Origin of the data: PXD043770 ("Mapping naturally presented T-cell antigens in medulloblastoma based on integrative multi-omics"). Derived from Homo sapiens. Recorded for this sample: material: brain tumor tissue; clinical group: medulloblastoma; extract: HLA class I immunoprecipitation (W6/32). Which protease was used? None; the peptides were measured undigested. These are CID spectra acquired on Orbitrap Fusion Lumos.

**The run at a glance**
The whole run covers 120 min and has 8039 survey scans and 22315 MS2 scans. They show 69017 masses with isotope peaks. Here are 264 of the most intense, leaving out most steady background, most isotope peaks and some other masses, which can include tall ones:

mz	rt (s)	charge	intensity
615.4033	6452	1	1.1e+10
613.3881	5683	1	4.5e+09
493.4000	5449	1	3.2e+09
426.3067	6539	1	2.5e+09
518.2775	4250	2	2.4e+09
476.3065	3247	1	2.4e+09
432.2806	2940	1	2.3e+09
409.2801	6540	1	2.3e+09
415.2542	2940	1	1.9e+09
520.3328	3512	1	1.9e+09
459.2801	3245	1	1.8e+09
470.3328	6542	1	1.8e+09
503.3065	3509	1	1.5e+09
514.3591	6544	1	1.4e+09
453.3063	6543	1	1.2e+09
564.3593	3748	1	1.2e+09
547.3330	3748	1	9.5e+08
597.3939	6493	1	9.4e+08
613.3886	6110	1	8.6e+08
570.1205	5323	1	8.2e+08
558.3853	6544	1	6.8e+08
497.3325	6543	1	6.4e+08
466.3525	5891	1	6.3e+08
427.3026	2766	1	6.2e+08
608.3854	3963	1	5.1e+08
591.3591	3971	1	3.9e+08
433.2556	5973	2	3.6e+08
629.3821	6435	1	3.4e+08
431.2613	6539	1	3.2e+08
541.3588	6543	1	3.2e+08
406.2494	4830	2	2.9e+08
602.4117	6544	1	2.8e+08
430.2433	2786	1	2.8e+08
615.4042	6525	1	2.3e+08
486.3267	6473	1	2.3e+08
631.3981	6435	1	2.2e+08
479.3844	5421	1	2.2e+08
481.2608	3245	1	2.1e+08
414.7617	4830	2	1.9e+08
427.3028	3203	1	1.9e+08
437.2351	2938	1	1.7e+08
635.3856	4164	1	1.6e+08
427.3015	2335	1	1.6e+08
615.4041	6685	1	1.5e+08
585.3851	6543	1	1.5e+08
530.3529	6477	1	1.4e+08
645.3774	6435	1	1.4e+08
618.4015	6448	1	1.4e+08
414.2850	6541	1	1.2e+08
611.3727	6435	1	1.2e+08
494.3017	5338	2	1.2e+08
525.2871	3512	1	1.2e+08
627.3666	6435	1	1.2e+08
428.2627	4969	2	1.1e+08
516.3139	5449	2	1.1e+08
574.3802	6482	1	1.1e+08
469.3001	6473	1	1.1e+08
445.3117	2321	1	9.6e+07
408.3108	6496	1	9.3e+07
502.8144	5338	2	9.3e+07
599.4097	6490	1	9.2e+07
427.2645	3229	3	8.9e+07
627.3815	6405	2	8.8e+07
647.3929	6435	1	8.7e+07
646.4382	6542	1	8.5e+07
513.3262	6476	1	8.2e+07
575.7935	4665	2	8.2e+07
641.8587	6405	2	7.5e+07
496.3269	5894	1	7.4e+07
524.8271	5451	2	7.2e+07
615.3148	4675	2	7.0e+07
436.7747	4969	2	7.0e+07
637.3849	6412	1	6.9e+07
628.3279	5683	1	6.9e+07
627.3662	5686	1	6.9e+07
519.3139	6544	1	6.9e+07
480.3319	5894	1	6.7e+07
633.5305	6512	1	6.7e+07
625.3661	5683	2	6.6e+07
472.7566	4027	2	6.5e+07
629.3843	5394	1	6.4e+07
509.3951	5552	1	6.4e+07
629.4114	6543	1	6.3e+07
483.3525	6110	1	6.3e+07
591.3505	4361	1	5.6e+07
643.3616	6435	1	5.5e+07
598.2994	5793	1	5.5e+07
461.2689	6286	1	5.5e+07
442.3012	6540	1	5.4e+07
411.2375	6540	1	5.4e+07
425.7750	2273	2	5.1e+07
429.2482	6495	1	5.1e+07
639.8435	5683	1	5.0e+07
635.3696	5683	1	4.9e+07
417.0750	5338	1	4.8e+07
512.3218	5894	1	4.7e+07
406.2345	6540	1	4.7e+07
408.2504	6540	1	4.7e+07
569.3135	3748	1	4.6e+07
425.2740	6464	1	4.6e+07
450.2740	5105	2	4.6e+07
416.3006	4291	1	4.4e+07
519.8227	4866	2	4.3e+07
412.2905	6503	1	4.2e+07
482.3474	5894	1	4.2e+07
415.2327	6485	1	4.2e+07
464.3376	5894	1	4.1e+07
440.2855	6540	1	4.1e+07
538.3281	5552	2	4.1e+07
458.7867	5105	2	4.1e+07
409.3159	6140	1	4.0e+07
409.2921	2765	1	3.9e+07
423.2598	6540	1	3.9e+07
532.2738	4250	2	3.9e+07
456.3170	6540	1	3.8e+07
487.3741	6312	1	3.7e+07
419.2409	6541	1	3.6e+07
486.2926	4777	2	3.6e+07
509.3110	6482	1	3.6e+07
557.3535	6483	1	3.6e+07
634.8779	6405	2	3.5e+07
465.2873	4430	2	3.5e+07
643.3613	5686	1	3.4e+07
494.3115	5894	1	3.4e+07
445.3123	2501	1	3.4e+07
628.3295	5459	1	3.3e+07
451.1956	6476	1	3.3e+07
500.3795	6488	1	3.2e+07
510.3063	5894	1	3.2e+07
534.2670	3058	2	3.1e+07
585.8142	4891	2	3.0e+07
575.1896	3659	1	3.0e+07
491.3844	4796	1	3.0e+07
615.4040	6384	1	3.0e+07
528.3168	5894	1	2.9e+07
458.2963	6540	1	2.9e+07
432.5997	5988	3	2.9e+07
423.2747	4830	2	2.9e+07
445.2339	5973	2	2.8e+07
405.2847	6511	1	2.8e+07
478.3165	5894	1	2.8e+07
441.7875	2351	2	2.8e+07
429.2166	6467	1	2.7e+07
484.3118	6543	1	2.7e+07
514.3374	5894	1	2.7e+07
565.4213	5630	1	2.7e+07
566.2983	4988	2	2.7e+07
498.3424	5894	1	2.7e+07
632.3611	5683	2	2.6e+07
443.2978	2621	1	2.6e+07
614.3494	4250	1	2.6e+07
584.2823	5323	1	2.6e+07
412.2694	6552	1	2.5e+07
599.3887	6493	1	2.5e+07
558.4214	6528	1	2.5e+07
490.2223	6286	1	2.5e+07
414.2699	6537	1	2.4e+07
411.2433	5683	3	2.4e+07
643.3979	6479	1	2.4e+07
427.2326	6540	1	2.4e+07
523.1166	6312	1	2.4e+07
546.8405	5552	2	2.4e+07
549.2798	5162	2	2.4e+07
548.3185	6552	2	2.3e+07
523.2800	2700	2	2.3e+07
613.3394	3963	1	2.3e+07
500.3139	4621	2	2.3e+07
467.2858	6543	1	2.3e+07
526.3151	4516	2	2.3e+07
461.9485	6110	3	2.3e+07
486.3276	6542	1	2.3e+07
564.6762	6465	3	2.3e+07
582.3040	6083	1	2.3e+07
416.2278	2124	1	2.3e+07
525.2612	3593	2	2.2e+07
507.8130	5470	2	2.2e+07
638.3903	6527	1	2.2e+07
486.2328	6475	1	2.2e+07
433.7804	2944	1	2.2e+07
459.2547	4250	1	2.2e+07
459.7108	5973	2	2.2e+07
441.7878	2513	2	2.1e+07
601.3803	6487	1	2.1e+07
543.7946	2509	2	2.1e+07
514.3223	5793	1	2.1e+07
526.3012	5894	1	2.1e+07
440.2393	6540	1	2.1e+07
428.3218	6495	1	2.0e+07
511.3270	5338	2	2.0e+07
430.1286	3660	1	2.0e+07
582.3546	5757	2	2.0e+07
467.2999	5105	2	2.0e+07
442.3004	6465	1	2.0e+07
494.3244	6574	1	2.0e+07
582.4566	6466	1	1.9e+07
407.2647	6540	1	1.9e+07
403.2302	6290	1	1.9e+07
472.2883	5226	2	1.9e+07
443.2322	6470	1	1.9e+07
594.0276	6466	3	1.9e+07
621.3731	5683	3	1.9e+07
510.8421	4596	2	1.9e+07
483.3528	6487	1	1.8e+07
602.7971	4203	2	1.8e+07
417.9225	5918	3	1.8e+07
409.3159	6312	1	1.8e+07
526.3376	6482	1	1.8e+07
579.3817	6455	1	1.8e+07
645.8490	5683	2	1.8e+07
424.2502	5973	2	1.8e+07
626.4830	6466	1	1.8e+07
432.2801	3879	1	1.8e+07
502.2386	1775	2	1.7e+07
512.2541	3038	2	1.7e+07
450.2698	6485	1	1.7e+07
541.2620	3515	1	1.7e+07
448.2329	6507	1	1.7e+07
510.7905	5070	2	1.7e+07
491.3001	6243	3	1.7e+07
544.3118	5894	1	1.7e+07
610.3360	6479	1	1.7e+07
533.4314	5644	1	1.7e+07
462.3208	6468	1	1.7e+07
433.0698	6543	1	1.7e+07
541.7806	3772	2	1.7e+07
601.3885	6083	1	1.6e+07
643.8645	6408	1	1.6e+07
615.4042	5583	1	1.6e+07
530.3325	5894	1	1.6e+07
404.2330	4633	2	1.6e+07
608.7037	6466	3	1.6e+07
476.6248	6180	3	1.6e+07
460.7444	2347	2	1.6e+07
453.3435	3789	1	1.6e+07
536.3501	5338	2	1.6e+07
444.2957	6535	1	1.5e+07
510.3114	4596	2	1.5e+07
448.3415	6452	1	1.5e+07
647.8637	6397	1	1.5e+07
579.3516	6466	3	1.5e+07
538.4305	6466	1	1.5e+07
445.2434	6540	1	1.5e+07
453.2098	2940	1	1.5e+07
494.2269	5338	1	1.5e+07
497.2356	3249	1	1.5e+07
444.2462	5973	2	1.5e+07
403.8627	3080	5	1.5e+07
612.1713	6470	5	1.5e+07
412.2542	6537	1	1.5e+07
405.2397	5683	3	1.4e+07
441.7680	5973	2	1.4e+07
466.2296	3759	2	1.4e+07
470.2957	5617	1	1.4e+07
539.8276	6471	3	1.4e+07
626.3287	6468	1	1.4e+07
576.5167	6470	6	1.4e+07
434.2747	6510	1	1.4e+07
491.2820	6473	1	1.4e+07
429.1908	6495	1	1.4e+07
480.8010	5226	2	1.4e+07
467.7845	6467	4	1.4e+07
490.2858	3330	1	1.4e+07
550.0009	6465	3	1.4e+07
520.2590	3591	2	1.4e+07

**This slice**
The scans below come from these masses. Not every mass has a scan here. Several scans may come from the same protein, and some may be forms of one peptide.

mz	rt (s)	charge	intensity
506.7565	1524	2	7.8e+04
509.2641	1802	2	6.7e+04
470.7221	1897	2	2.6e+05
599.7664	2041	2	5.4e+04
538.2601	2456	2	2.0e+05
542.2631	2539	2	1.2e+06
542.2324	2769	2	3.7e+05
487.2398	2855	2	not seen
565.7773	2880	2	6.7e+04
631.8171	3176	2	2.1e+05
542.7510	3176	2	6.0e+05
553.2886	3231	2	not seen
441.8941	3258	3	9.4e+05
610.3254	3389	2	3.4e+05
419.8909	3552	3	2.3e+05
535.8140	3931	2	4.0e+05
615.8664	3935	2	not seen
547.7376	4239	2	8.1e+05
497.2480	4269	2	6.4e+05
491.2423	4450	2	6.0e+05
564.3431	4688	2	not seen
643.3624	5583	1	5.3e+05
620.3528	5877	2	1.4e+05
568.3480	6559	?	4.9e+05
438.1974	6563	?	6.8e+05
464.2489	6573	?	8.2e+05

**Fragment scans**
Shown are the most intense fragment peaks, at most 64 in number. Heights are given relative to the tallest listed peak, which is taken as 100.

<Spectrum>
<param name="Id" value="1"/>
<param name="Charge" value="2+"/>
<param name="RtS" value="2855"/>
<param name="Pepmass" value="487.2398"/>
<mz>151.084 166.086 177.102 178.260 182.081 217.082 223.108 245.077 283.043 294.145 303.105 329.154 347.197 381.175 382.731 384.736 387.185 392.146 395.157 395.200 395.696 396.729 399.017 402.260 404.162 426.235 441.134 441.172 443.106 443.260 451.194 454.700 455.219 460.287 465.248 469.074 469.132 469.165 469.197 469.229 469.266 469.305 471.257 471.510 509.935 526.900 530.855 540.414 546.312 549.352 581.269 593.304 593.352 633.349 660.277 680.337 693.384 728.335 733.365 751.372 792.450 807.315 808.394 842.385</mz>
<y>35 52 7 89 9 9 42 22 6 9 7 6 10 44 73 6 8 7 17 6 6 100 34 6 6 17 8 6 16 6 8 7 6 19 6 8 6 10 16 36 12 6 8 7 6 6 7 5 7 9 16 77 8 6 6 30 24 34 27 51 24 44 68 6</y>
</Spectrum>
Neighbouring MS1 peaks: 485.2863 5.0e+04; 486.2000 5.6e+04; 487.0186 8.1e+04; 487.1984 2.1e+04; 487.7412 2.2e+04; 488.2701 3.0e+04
Peptide: NEHVLSAGF [very likely]
Source protein: Serine/threonine-protein phosphatase 6 regulatory ankyrin repeat subunit C (ANKRD52, Q8NB46)
Peak annotations: 166.086 -> y1; 223.108 -> y2; 294.145 -> y3; 381.175 -> y4; 395.696 -> b8-H2O++; 593.304 -> b5; 680.337 -> b6; 733.365 -> b7-H2O; 751.372 -> b7; 808.394 -> b8

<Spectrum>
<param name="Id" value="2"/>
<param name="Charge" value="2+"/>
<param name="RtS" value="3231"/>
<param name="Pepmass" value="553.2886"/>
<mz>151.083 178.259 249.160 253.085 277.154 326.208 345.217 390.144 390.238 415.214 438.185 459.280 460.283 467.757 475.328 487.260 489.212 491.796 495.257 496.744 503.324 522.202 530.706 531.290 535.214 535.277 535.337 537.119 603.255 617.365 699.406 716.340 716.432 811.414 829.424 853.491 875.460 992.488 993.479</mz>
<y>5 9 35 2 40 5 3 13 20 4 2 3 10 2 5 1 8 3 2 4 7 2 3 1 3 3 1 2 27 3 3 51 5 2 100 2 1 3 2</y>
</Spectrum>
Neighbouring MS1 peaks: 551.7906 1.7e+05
Peptide: IYIINVHSM[Oxidation] [near certain]
Source protein: DENN domain-containing protein 3 (DENND3, A2RUS2)
Peak annotations: 249.160 -> a2; 253.085 -> y2; 277.154 -> b2; 390.144 -> y3; 390.238 -> b3; 415.214 -> y7++; 475.328 -> a4; 489.212 -> y4; 496.744 -> y8++; 503.324 -> b4; 603.255 -> y5; 617.365 -> b5; 699.406 -> b6-NH3; 716.340 -> y6; 716.432 -> b6; 811.414 -> y7-H2O; 829.424 -> y7; 853.491 -> b7; 992.488 -> y8

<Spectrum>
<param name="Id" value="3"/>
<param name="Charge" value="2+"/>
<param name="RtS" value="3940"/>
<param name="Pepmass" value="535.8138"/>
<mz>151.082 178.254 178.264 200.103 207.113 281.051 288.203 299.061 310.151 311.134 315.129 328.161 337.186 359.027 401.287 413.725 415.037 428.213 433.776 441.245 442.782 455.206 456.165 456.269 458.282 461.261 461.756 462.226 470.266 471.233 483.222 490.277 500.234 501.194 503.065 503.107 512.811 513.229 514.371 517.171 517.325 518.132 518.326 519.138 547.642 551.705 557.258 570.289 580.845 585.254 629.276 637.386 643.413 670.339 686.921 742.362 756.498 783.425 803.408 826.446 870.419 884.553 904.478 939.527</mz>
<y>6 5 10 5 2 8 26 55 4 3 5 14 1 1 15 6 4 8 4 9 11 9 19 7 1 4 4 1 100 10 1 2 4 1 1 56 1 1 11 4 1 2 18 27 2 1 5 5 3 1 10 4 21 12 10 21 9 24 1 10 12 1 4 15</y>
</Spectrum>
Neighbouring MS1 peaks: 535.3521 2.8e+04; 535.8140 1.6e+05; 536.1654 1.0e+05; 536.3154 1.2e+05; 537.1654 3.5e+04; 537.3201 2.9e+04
Peptide: GEQIEIIRI [near certain]
Source protein: FYN-binding protein 1 (FYB1, O15117)
Peak annotations: 288.203 -> y2; 315.129 -> b3; 401.287 -> y3; 428.213 -> b4; 433.776 -> y7-H2O++; 442.782 -> y7++; 461.261 -> b8-H2O++; 461.756 -> b8-NH3++; 470.266 -> b8++; 500.234 -> internal EQIE; 514.371 -> y4; 557.258 -> b5; 643.413 -> y5; 670.339 -> b6; 756.498 -> y6; 783.425 -> b7; 884.553 -> y7; 939.527 -> b8

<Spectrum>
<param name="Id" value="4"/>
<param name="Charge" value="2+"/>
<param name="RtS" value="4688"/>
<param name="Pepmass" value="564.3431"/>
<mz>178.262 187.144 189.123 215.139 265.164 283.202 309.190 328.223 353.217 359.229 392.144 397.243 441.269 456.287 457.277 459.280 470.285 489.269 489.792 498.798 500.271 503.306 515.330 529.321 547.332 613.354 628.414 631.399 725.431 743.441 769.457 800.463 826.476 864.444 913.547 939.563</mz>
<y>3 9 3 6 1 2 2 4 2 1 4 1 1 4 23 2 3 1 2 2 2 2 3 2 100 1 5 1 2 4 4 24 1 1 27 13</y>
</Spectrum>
Peptide: TLIGDIRGIGL [near certain]
Source protein: Ethanolamine-phosphate phospho-lyase (ETNPPL, Q8TBG4)
Peak annotations: 187.144 -> a2; 189.123 -> y2; 215.139 -> b2; 328.223 -> b3; 359.229 -> y4; 457.277 -> y9++; 470.285 -> b9++; 489.792 -> b10-H2O++; 498.798 -> b10++; 500.271 -> b5; 515.330 -> y5; 613.354 -> b6; 628.414 -> y6; 725.431 -> y7-H2O; 743.441 -> y7; 769.457 -> b7; 800.463 -> y8; 826.476 -> b8; 913.547 -> y9; 939.563 -> b9

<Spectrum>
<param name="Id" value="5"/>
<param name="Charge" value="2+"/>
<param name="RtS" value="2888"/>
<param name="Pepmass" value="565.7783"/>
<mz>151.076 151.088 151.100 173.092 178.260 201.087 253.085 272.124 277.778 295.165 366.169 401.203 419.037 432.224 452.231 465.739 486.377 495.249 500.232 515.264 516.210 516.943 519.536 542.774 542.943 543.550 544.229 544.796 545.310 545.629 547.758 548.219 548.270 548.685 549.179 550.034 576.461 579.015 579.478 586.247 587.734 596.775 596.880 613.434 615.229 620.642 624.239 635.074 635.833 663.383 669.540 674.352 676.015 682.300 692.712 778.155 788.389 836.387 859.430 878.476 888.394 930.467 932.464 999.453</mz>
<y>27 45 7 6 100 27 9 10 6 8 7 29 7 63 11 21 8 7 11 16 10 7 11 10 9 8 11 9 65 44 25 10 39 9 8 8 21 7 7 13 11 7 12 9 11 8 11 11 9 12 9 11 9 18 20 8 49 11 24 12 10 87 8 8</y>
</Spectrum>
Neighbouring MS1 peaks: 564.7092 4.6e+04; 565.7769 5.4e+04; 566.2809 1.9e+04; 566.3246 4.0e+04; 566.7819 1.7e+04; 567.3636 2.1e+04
Peptide: AEAANEIHYI [near certain]
Source protein: Astrotactin-1 (ASTN1, O14525)
Peak annotations: 173.092 -> a2; 201.087 -> b2; 272.124 -> b3; 295.165 -> y2; 432.224 -> y3; 465.739 -> y8++; 500.232 -> b9++; 545.310 -> y4; 586.247 -> b6; 674.352 -> y5; 682.300 -> b7-NH3; 788.389 -> y6; 836.387 -> b8; 859.430 -> y7; 930.467 -> y8; 999.453 -> b9

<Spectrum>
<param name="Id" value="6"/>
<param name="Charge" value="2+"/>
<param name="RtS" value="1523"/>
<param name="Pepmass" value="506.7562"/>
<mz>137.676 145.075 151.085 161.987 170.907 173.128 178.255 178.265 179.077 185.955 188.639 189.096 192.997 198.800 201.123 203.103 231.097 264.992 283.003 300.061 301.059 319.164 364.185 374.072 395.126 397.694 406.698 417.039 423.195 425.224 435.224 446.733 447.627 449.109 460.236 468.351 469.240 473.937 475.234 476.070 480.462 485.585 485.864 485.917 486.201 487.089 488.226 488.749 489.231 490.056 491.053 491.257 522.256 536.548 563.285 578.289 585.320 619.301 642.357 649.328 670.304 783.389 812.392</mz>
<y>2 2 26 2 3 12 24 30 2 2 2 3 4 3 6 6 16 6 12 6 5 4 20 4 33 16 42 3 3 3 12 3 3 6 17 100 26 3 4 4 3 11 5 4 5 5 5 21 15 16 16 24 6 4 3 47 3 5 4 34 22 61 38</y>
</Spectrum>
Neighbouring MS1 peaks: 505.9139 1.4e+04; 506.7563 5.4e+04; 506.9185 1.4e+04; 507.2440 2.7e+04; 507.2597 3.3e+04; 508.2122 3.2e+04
Peptide: SLYASGRTTG [near certain]
Source protein: Actin, cytoplasmic 1 (ACTB, P60709) (or a close relative)
Peak annotations: 173.128 -> a2; 201.123 -> b2; 364.185 -> b3; 397.694 -> y8-H2O++; 406.698 -> y8++; 435.224 -> b4; 460.236 -> b9-H2O++; 469.240 -> b9++; 491.257 -> y5; 522.256 -> b5; 578.289 -> y6; 649.328 -> y7; 812.392 -> y8

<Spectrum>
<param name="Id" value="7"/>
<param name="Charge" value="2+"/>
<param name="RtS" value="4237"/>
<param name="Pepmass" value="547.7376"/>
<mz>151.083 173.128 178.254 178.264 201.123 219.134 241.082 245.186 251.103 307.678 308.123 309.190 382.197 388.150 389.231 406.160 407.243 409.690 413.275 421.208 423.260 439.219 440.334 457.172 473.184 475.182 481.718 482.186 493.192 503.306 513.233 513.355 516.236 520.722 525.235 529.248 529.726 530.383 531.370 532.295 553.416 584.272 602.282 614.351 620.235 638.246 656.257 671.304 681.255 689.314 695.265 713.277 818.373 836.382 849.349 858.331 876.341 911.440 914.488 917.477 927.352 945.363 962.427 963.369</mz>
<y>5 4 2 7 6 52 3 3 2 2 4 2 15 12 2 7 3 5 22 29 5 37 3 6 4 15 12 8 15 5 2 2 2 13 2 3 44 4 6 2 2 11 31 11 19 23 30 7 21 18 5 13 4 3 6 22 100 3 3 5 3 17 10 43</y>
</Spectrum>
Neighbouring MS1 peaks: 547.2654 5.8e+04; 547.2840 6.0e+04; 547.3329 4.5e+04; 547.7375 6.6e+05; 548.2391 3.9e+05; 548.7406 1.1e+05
Peptide: EEFSYGYSL [near certain]
Source protein: Heterogeneous nuclear ribonucleoprotein U (HNRNPU, Q00839)
Peak annotations: 201.123 -> y2-H2O; 219.134 -> y2; 241.082 -> b2-H2O; 251.103 -> internal SY; 308.123 -> internal SYG; 382.197 -> y3; 388.150 -> b3-H2O; 406.160 -> b3; 421.208 -> y4-H2O; 439.219 -> y4; 475.182 -> b4-H2O; 493.192 -> b4; 584.272 -> y5-H2O; 602.282 -> y5; 638.246 -> b5-H2O; 656.257 -> b5; 671.304 -> y6-H2O; 689.314 -> y6; 695.265 -> b6-H2O; 713.277 -> b6; 818.373 -> y7-H2O; 836.382 -> y7; 858.331 -> b7-H2O; 876.341 -> b7; 945.363 -> b8-H2O; 963.369 -> b8

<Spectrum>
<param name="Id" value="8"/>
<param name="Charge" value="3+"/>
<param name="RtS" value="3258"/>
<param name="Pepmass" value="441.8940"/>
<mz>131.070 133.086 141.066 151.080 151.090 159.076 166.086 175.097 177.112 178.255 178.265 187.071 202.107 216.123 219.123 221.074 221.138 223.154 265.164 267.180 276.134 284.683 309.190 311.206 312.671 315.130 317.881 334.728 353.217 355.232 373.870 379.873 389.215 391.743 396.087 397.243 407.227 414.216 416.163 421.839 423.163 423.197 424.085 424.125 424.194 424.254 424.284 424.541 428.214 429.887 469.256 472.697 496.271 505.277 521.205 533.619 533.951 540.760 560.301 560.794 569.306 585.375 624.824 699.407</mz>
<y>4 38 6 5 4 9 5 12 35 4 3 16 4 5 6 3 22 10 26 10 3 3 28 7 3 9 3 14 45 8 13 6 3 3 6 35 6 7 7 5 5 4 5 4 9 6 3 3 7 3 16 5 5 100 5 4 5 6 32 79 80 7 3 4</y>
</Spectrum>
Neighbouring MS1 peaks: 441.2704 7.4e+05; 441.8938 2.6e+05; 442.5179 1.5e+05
Peptide: GEQPSDKIFRF [very likely]
Source protein: Astrotactin-1 (ASTN1, O14525)
Peak annotations: 159.076 -> a2; 166.086 -> y1; 187.071 -> b2; 315.130 -> b3; 379.873 -> y9+++; 428.214 -> b8++; 469.256 -> y3; 496.271 -> y8-H2O++; 505.277 -> y8++; 560.301 -> y9-H2O++; 560.794 -> y9-NH3++; 569.306 -> y9++; 624.824 -> y10-H2O++

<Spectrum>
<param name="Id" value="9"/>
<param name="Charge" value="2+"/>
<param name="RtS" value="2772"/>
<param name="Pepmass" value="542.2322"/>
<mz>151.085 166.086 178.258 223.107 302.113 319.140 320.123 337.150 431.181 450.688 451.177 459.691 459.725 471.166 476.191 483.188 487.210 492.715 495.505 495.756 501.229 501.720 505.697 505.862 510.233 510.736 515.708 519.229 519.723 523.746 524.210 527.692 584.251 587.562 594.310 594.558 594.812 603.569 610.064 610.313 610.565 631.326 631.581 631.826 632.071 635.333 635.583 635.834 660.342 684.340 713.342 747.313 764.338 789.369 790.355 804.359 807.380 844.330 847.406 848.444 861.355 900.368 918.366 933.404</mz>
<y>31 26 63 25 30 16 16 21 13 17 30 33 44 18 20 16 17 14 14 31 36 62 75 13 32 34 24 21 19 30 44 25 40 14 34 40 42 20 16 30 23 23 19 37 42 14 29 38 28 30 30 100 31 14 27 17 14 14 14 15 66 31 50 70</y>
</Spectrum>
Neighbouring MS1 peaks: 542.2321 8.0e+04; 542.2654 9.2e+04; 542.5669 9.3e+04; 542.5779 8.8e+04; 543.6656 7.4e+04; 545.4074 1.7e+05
Peptide: M[Oxidation]EGHLYNGF [near certain]
Source protein: Transport and Golgi organization protein 2 homolog (TANGO2, Q6ICL3)
Peak annotations: 166.086 -> y1; 223.107 -> y2; 319.140 -> y3-H2O; 320.123 -> y3-NH3; 337.150 -> y3; 431.181 -> b7++; 450.688 -> b8-H2O++; 451.177 -> b8-NH3++; 459.691 -> b8++; 471.166 -> b4; 483.188 -> y4-NH3; 510.233 -> precursor-CH4SO++; 510.736 -> precursor-CH4SO++ M+1; 584.251 -> b5; 747.313 -> b6; 790.355 -> y7-NH3; 807.380 -> y7; 844.330 -> b7-NH3; 861.355 -> b7; 900.368 -> b8-H2O

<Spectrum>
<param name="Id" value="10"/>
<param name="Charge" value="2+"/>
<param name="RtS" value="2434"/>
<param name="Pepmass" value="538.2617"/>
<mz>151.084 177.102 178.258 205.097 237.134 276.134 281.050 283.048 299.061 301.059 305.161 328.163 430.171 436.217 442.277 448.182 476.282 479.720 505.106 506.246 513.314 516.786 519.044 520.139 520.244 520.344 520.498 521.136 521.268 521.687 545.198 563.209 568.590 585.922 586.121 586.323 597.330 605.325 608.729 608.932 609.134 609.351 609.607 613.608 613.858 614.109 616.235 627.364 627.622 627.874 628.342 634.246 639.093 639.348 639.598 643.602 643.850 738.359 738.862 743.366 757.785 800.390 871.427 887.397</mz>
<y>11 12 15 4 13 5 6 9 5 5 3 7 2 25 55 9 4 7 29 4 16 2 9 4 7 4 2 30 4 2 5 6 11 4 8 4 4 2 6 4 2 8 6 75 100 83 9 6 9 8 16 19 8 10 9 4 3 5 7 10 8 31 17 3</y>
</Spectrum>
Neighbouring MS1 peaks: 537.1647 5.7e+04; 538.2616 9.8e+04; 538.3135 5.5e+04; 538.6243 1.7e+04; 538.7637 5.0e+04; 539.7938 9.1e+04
Peptide: GFAGDDAPRAV [near certain]
Source protein: Actin, cytoplasmic 1 (ACTB, P60709) (or a close relative)
Peak annotations: 177.102 -> a2; 205.097 -> b2; 276.134 -> b3; 430.171 -> b5-H2O; 436.217 -> y9++; 442.277 -> y4; 448.182 -> b5; 479.720 -> b10++; 513.314 -> y5; 545.198 -> b6-H2O; 563.209 -> b6; 616.235 -> b7-H2O; 628.342 -> y6; 634.246 -> b7; 743.366 -> y7; 800.390 -> y8; 871.427 -> y9; 887.397 -> b9

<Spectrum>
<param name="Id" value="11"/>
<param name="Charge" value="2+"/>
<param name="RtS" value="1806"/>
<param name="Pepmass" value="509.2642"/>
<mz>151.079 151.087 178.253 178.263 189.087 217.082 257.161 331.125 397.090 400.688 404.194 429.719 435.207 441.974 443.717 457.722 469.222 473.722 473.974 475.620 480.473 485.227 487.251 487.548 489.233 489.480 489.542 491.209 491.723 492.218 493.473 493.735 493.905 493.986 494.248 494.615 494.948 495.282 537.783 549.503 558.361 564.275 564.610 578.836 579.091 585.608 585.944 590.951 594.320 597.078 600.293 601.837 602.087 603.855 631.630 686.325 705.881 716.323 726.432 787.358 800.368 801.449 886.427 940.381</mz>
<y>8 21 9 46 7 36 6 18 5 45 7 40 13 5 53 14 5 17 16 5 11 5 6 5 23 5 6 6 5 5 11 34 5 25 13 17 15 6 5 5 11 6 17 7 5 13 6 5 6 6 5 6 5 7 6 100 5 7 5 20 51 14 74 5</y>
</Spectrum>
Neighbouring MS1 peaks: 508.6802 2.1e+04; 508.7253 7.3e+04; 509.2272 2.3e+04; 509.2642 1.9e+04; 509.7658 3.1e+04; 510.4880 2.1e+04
Peptide: SENEAGKAVL [near certain]
Source protein: Nuclear autoantigenic sperm protein (NASP, P49321)
Peak annotations: 189.087 -> a2; 217.082 -> b2; 257.161 -> internal AGK; 331.125 -> b3; 435.207 -> b9-NH3++; 443.717 -> b9++; 558.361 -> y6; 716.323 -> b7; 787.358 -> b8; 801.449 -> y8; 886.427 -> b9

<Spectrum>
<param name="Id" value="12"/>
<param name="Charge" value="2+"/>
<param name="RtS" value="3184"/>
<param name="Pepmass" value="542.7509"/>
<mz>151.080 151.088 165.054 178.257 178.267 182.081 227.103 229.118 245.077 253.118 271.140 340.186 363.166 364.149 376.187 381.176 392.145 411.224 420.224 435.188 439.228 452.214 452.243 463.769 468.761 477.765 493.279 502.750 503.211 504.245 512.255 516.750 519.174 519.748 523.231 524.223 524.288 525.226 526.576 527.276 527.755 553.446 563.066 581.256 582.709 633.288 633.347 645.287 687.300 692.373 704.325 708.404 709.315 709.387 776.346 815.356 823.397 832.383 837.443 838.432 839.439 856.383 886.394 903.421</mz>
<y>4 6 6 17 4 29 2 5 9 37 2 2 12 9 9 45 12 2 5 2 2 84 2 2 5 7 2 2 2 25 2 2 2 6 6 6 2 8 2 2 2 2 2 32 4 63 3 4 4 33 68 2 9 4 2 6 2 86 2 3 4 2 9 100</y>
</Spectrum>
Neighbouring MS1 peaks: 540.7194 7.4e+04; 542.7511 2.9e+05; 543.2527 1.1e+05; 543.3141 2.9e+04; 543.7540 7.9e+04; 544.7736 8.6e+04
Peptide: VEFQEAQAY [near certain]
Source protein: Ras-related protein Rab-5C (RAB5C, P51148)
Peak annotations: 182.081 -> y1; 229.118 -> b2; 253.118 -> y2; 271.140 -> internal AQA; 363.166 -> y3-H2O; 364.149 -> y3-NH3; 376.187 -> b3; 381.176 -> y3; 435.188 -> y4-NH3; 452.214 -> y4; 504.245 -> b4; 581.256 -> y5; 633.288 -> b5; 687.300 -> b6-NH3; 704.325 -> b6; 709.315 -> y6; 815.356 -> b7-NH3; 832.383 -> b7; 856.383 -> y7; 886.394 -> b8-NH3; 903.421 -> b8
Apparently also in the isolation window: DEFPGVRTY (2+), giving 245.077 -> b2; 392.145 -> b3; 439.228 -> y3; 645.287 -> b6; 692.373 -> y6; 839.439 -> y7

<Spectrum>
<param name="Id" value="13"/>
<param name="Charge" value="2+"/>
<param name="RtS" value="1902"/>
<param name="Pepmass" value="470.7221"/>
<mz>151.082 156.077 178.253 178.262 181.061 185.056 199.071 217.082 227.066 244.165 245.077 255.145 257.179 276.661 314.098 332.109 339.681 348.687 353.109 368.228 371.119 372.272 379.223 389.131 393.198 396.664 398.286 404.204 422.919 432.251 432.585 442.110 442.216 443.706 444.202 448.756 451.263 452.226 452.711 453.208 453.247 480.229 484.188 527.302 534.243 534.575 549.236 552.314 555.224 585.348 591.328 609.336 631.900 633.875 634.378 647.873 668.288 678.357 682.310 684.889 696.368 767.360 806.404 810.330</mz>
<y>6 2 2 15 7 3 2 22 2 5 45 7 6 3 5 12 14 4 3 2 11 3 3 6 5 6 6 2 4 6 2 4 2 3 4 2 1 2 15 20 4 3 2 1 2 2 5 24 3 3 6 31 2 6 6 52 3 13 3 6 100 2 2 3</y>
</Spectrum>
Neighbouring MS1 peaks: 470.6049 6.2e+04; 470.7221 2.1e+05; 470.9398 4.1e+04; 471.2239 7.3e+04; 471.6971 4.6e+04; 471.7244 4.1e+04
Peptide: DESGPSIVH [near certain]
Source protein: Actin, cytoplasmic 1 (ACTB, P60709) (or a close relative)
Peak annotations: 156.077 -> y1; 217.082 -> a2; 227.066 -> b2-H2O; 245.077 -> b2; 255.145 -> y2; 276.661 -> y5++; 314.098 -> b3-H2O; 332.109 -> b3; 339.681 -> y7-H2O++; 348.687 -> y7++; 368.228 -> y3; 371.119 -> b4-H2O; 389.131 -> b4; 404.204 -> y8-H2O++; 552.314 -> y5; 591.328 -> y6-H2O; 609.336 -> y6; 668.288 -> b7-H2O; 678.357 -> y7-H2O; 696.368 -> y7; 767.360 -> b8-H2O

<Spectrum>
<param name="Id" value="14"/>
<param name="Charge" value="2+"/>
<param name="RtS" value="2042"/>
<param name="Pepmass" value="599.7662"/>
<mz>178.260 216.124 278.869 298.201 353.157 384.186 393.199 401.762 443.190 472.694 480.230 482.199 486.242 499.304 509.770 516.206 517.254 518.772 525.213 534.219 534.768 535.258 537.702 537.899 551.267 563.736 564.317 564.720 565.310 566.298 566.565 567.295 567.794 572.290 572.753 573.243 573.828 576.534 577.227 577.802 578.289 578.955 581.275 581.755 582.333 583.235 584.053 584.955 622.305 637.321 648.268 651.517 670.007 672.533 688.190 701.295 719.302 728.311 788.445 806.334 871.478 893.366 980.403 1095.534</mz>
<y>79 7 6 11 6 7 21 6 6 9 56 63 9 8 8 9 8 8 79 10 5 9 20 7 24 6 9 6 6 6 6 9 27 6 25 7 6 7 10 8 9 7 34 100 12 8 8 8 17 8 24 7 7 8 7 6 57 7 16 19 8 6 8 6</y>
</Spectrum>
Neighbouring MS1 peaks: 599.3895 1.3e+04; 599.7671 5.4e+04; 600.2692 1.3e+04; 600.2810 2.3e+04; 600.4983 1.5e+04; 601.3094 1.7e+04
Peptide: QEM[Oxidation]ATAASSSSL [near certain]
Source protein: Actin, cytoplasmic 1 (ACTB, P60709) (or a close relative)
Peak annotations: 393.199 -> y4; 480.230 -> y5; 551.267 -> y6; 577.227 -> b5; 622.305 -> y7; 648.268 -> b6; 701.295 -> b7-H2O; 719.302 -> b7; 806.334 -> b8; 893.366 -> b9; 980.403 -> b10

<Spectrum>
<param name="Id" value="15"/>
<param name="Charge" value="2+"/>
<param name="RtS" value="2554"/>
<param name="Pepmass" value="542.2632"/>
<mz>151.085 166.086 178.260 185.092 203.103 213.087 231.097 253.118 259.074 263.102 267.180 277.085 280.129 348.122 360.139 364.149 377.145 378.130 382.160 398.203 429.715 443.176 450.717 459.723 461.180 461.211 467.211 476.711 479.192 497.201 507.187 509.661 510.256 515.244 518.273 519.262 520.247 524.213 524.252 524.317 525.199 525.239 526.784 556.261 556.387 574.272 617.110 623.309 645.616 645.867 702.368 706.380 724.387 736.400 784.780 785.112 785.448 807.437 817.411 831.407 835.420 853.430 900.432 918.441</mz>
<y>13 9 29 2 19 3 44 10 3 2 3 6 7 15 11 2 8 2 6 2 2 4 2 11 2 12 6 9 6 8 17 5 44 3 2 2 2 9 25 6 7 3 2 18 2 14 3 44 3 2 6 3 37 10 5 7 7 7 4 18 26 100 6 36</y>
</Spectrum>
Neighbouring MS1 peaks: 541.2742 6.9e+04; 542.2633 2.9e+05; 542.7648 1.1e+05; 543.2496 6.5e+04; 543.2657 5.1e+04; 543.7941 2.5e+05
Peptide: TEETLKESF [near certain]
Source protein: Nucleolin (NCL, P19338)
Peak annotations: 166.086 -> y1; 203.103 -> a2; 213.087 -> b2-H2O; 231.097 -> b2; 253.118 -> y2; 360.139 -> b3; 364.149 -> y3-H2O; 382.160 -> y3; 443.176 -> b4-H2O; 450.717 -> b8-H2O++; 459.723 -> b8++; 510.256 -> y4; 556.261 -> b5-H2O; 574.272 -> b5; 702.368 -> b6; 706.380 -> y6-H2O; 724.387 -> y6; 831.407 -> b7; 835.420 -> y7-H2O; 853.430 -> y7; 900.432 -> b8-H2O; 918.441 -> b8

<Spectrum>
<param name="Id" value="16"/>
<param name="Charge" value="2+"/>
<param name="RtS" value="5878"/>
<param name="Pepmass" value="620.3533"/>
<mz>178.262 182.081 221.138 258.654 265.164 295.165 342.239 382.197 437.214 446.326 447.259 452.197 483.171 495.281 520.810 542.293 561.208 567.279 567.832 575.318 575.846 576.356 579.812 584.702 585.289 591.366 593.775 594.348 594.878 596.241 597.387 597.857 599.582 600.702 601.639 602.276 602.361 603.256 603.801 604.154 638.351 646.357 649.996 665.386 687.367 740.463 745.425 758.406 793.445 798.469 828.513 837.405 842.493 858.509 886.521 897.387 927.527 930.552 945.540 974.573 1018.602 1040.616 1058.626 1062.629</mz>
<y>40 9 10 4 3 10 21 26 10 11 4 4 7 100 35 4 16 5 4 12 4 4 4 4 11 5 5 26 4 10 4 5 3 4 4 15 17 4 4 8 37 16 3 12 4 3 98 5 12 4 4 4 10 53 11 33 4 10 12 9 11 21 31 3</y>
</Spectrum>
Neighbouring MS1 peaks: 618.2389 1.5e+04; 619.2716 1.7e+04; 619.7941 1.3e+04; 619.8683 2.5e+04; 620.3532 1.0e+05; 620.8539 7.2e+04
Peptide: YVAIQAVLSLY [near certain]
Source protein: Actin, cytoplasmic 1 (ACTB, P60709) (or a close relative)
Peak annotations: 182.081 -> y1; 295.165 -> y2; 382.197 -> y3; 447.259 -> b4; 495.281 -> y4; 575.318 -> b5; 594.348 -> y5; 646.357 -> b6; 665.386 -> y6; 745.425 -> b7; 793.445 -> y7; 858.509 -> b8; 927.527 -> b9-H2O; 945.540 -> b9; 1040.616 -> b10-H2O; 1058.626 -> b10

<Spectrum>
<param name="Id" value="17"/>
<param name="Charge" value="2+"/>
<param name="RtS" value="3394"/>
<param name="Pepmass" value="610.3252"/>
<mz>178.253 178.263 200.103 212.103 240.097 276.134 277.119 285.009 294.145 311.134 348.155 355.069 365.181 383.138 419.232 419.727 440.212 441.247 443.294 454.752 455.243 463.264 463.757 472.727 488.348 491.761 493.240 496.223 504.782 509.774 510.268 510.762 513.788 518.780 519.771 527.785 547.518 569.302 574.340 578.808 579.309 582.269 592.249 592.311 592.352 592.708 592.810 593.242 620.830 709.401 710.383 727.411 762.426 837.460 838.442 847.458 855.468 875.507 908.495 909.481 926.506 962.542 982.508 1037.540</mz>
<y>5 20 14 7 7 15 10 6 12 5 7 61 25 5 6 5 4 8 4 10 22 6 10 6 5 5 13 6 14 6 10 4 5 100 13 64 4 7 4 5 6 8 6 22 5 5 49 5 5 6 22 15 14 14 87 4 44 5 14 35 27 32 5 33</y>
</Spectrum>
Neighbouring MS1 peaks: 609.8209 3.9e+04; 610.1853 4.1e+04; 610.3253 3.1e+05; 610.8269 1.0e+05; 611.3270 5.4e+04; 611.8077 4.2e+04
Peptide: QESLRIQAQF [near certain]
Source protein: Signal transducer and activator of transcription 5A (STAT5A, P42229) (or a close relative)
Peak annotations: 200.103 -> internal QA; 240.097 -> b2-H2O; 276.134 -> y2-H2O; 277.119 -> y2-NH3; 294.145 -> y2; 348.155 -> y3-NH3; 365.181 -> y3; 419.232 -> b7-H2O++; 419.727 -> b7-NH3++; 440.212 -> b4-H2O; 441.247 -> internal IQAQ; 454.752 -> b8-H2O++; 455.243 -> b8-NH3++; 463.757 -> b8++; 493.240 -> y4; 518.780 -> b9-H2O++; 527.785 -> b9++; 709.401 -> b6-H2O; 710.383 -> b6-NH3; 727.411 -> b6; 762.426 -> y6; 837.460 -> b7-H2O; 838.442 -> b7-NH3; 855.468 -> b7; 875.507 -> y7; 908.495 -> b8-H2O; 909.481 -> b8-NH3; 926.506 -> b8; 962.542 -> y8; 1037.540 -> b9-NH3

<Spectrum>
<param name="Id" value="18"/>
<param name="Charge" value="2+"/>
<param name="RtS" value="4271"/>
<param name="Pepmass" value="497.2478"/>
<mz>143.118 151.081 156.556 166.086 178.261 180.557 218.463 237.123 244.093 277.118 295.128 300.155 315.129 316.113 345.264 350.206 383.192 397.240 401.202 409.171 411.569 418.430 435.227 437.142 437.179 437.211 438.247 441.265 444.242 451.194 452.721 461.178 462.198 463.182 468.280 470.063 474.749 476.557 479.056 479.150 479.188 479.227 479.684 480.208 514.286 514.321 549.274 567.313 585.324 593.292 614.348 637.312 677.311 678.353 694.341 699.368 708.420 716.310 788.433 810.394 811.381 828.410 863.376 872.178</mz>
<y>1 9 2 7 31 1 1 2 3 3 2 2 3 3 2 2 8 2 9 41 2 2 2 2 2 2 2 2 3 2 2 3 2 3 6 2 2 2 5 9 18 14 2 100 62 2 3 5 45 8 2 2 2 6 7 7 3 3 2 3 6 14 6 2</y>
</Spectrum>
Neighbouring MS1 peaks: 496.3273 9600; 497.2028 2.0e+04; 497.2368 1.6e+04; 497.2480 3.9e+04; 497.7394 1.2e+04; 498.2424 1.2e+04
Peptide: GIETIANEF [near certain]
Source protein: Heat shock protein 105 kDa (HSPH1, Q92598)
Peak annotations: 143.118 -> a2; 166.086 -> y1; 244.093 -> internal NE; 277.118 -> y2-H2O; 295.128 -> y2; 300.155 -> b3; 315.129 -> internal ANE; 383.192 -> b4-H2O; 401.202 -> b4; 409.171 -> y3; 462.198 -> y4-H2O; 463.182 -> y4-NH3; 480.208 -> y4; 514.286 -> b5; 567.313 -> b6-H2O; 585.324 -> b6; 593.292 -> y5; 677.311 -> y6-NH3; 694.341 -> y6; 699.368 -> b7; 810.394 -> b8-H2O; 811.381 -> b8-NH3; 828.410 -> b8

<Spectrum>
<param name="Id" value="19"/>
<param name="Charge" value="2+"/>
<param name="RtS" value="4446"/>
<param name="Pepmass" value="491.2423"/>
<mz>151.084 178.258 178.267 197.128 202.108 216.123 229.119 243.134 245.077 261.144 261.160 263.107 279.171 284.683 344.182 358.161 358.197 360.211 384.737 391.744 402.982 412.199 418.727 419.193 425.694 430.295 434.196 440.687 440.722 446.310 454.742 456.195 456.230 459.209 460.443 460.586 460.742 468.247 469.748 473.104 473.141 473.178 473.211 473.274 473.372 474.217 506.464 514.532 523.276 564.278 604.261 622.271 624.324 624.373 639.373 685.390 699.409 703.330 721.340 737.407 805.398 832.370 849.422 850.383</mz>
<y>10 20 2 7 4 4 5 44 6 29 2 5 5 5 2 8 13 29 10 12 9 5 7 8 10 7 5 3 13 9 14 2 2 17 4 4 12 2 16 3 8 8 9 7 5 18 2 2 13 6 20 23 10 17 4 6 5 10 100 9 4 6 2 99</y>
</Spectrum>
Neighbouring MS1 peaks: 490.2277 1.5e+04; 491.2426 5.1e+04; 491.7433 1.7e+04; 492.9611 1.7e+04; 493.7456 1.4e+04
Peptide: DEITYVEL [near certain]
Source protein: Heterogeneous nuclear ribonucleoprotein U (HNRNPU, Q00839)
Peak annotations: 229.119 -> internal VE; 243.134 -> y2-H2O; 245.077 -> b2; 261.144 -> y2; 344.182 -> internal EIT; 358.161 -> b3; 360.211 -> y3; 459.209 -> b4; 523.276 -> y4; 604.261 -> b5-H2O; 622.271 -> b5; 624.324 -> y5; 703.330 -> b6-H2O; 721.340 -> b6; 737.407 -> y6; 832.370 -> b7-H2O; 850.383 -> b7

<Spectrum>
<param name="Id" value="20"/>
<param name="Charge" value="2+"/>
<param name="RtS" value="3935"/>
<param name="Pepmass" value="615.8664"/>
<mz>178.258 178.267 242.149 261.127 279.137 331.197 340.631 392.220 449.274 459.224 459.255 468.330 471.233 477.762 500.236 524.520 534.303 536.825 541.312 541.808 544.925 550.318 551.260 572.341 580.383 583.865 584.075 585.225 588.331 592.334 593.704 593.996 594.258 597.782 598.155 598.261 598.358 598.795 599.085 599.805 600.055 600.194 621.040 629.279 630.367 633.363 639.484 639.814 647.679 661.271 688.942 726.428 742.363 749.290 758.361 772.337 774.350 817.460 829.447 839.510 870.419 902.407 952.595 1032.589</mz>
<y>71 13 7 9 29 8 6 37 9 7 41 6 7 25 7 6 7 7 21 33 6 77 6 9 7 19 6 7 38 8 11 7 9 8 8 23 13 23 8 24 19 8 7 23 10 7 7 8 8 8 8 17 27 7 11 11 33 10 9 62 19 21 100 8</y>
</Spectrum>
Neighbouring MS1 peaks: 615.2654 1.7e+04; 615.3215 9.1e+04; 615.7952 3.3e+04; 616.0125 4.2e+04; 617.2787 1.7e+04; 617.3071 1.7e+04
Peptide: VVIRGNSIIM[Oxidation]L [near certain]
Source protein: Small nuclear ribonucleoprotein G (SNRPG, P62308)
Peak annotations: 261.127 -> y2-H2O; 279.137 -> y2; 392.220 -> y3; 468.330 -> b4; 541.312 -> b10-H2O++; 541.808 -> b10-NH3++; 550.318 -> b10++; 583.865 -> precursor-CH4SO++; 592.334 -> y5; 726.428 -> b7; 839.510 -> b8; 952.595 -> b9; 1032.589 -> y9

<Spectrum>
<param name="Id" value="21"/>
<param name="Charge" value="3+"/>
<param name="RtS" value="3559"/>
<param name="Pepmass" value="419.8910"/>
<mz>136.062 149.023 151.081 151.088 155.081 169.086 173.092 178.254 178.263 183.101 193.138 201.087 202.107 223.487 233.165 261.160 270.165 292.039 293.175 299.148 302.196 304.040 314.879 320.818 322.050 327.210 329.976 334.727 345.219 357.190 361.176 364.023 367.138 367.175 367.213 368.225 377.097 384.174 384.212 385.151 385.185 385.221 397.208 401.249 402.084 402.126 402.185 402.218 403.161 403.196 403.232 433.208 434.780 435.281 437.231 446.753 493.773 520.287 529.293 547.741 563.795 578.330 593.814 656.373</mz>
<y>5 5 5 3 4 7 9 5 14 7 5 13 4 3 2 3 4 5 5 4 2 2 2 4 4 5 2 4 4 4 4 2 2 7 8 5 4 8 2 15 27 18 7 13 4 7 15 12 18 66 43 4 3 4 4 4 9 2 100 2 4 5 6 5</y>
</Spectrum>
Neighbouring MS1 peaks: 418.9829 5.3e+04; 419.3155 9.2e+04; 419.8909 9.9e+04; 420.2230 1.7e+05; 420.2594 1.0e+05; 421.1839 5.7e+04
Peptide: AEALRISDVHF [near certain]
Source protein: Chromobox protein homolog 6 (CBX6, O95503)
Peak annotations: 173.092 -> a2; 201.087 -> b2; 402.218 -> y3; 437.231 -> y7++; 493.773 -> y8++; 520.287 -> y9-H2O++; 529.293 -> y9++; 593.814 -> y10++

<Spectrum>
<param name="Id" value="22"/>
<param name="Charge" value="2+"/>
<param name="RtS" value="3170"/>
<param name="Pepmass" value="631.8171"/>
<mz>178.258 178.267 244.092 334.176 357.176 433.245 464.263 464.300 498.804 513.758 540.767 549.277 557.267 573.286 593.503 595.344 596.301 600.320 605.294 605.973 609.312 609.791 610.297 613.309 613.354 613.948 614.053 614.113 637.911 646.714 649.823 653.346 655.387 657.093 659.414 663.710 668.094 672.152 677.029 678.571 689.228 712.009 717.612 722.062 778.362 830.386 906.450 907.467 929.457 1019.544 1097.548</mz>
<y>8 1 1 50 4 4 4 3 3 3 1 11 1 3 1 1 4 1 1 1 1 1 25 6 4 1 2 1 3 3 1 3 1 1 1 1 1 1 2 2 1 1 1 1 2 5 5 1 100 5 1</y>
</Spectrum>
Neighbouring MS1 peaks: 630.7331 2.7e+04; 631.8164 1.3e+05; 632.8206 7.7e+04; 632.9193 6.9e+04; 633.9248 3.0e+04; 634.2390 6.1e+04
Peptide: NEIKSEEVPAF [near certain]
Source protein: ATP-dependent RNA helicase A (DHX9, Q08211)
Peak annotations: 244.092 -> b2; 334.176 -> y3; 357.176 -> b3; 433.245 -> y4; 513.758 -> b9++; 540.767 -> b10-NH3++; 549.277 -> b10++; 778.362 -> y7; 830.386 -> b7; 906.450 -> y8; 929.457 -> b8; 1019.544 -> y9; 1097.548 -> b10

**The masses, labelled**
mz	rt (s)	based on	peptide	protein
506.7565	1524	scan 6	SLYASGRTTG	ACTB (or a close relative)
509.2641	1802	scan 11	SENEAGKAVL	NASP
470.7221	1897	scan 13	DESGPSIVH	ACTB (or a close relative)
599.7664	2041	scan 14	QEM[Oxidation]ATAASSSSL	ACTB (or a close relative)
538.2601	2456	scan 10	GFAGDDAPRAV	ACTB (or a close relative)
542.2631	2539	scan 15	TEETLKESF	NCL
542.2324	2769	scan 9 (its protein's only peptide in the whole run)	M[Oxidation]EGHLYNGF	TANGO2 (rests on one peptide)
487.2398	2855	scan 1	NEHVLSAGF	ANKRD52
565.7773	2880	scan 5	AEAANEIHYI	ASTN1
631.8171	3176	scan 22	NEIKSEEVPAF	DHX9
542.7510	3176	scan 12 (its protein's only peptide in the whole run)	VEFQEAQAY	RAB5C (rests on one peptide)
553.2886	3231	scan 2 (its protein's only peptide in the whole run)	IYIINVHSM[Oxidation]	DENND3 (rests on one peptide)
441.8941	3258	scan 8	GEQPSDKIFRF	ASTN1
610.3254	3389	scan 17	QESLRIQAQF	STAT5A (or a close relative)
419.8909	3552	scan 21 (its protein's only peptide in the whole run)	AEALRISDVHF	CBX6 (rests on one peptide)
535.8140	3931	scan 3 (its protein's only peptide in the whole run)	GEQIEIIRI	FYB1 (rests on one peptide)
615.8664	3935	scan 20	VVIRGNSIIM[Oxidation]L	SNRPG
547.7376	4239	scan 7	EEFSYGYSL	HNRNPU
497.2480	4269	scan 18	GIETIANEF	HSPH1
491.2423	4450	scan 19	DEITYVEL	HNRNPU
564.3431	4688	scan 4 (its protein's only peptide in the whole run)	TLIGDIRGIGL	ETNPPL (rests on one peptide)
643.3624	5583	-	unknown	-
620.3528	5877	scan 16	YVAIQAVLSLY	ACTB (or a close relative)
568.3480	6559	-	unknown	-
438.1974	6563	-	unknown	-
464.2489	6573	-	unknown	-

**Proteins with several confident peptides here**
- Scans 5 and 8: 2 peptides of Astrotactin-1 (ASTN1, O14525). These scans cover residues 195-204 and 532-542 of its 1302 residues.
- Scans 6, 10, 13, 14 and 16: 5 peptides of Actin, cytoplasmic 1 (ACTB, P60709). These scans cover residues 20-30, 133-150, 225-236 and 363-371 of its 375 residues. Each could also come from a close relative.
- Scans 7 and 19: 2 peptides of Heterogeneous nuclear ribonucleoprotein U (HNRNPU, Q00839). These scans cover residues 375-383 and 650-657 of its 825 residues.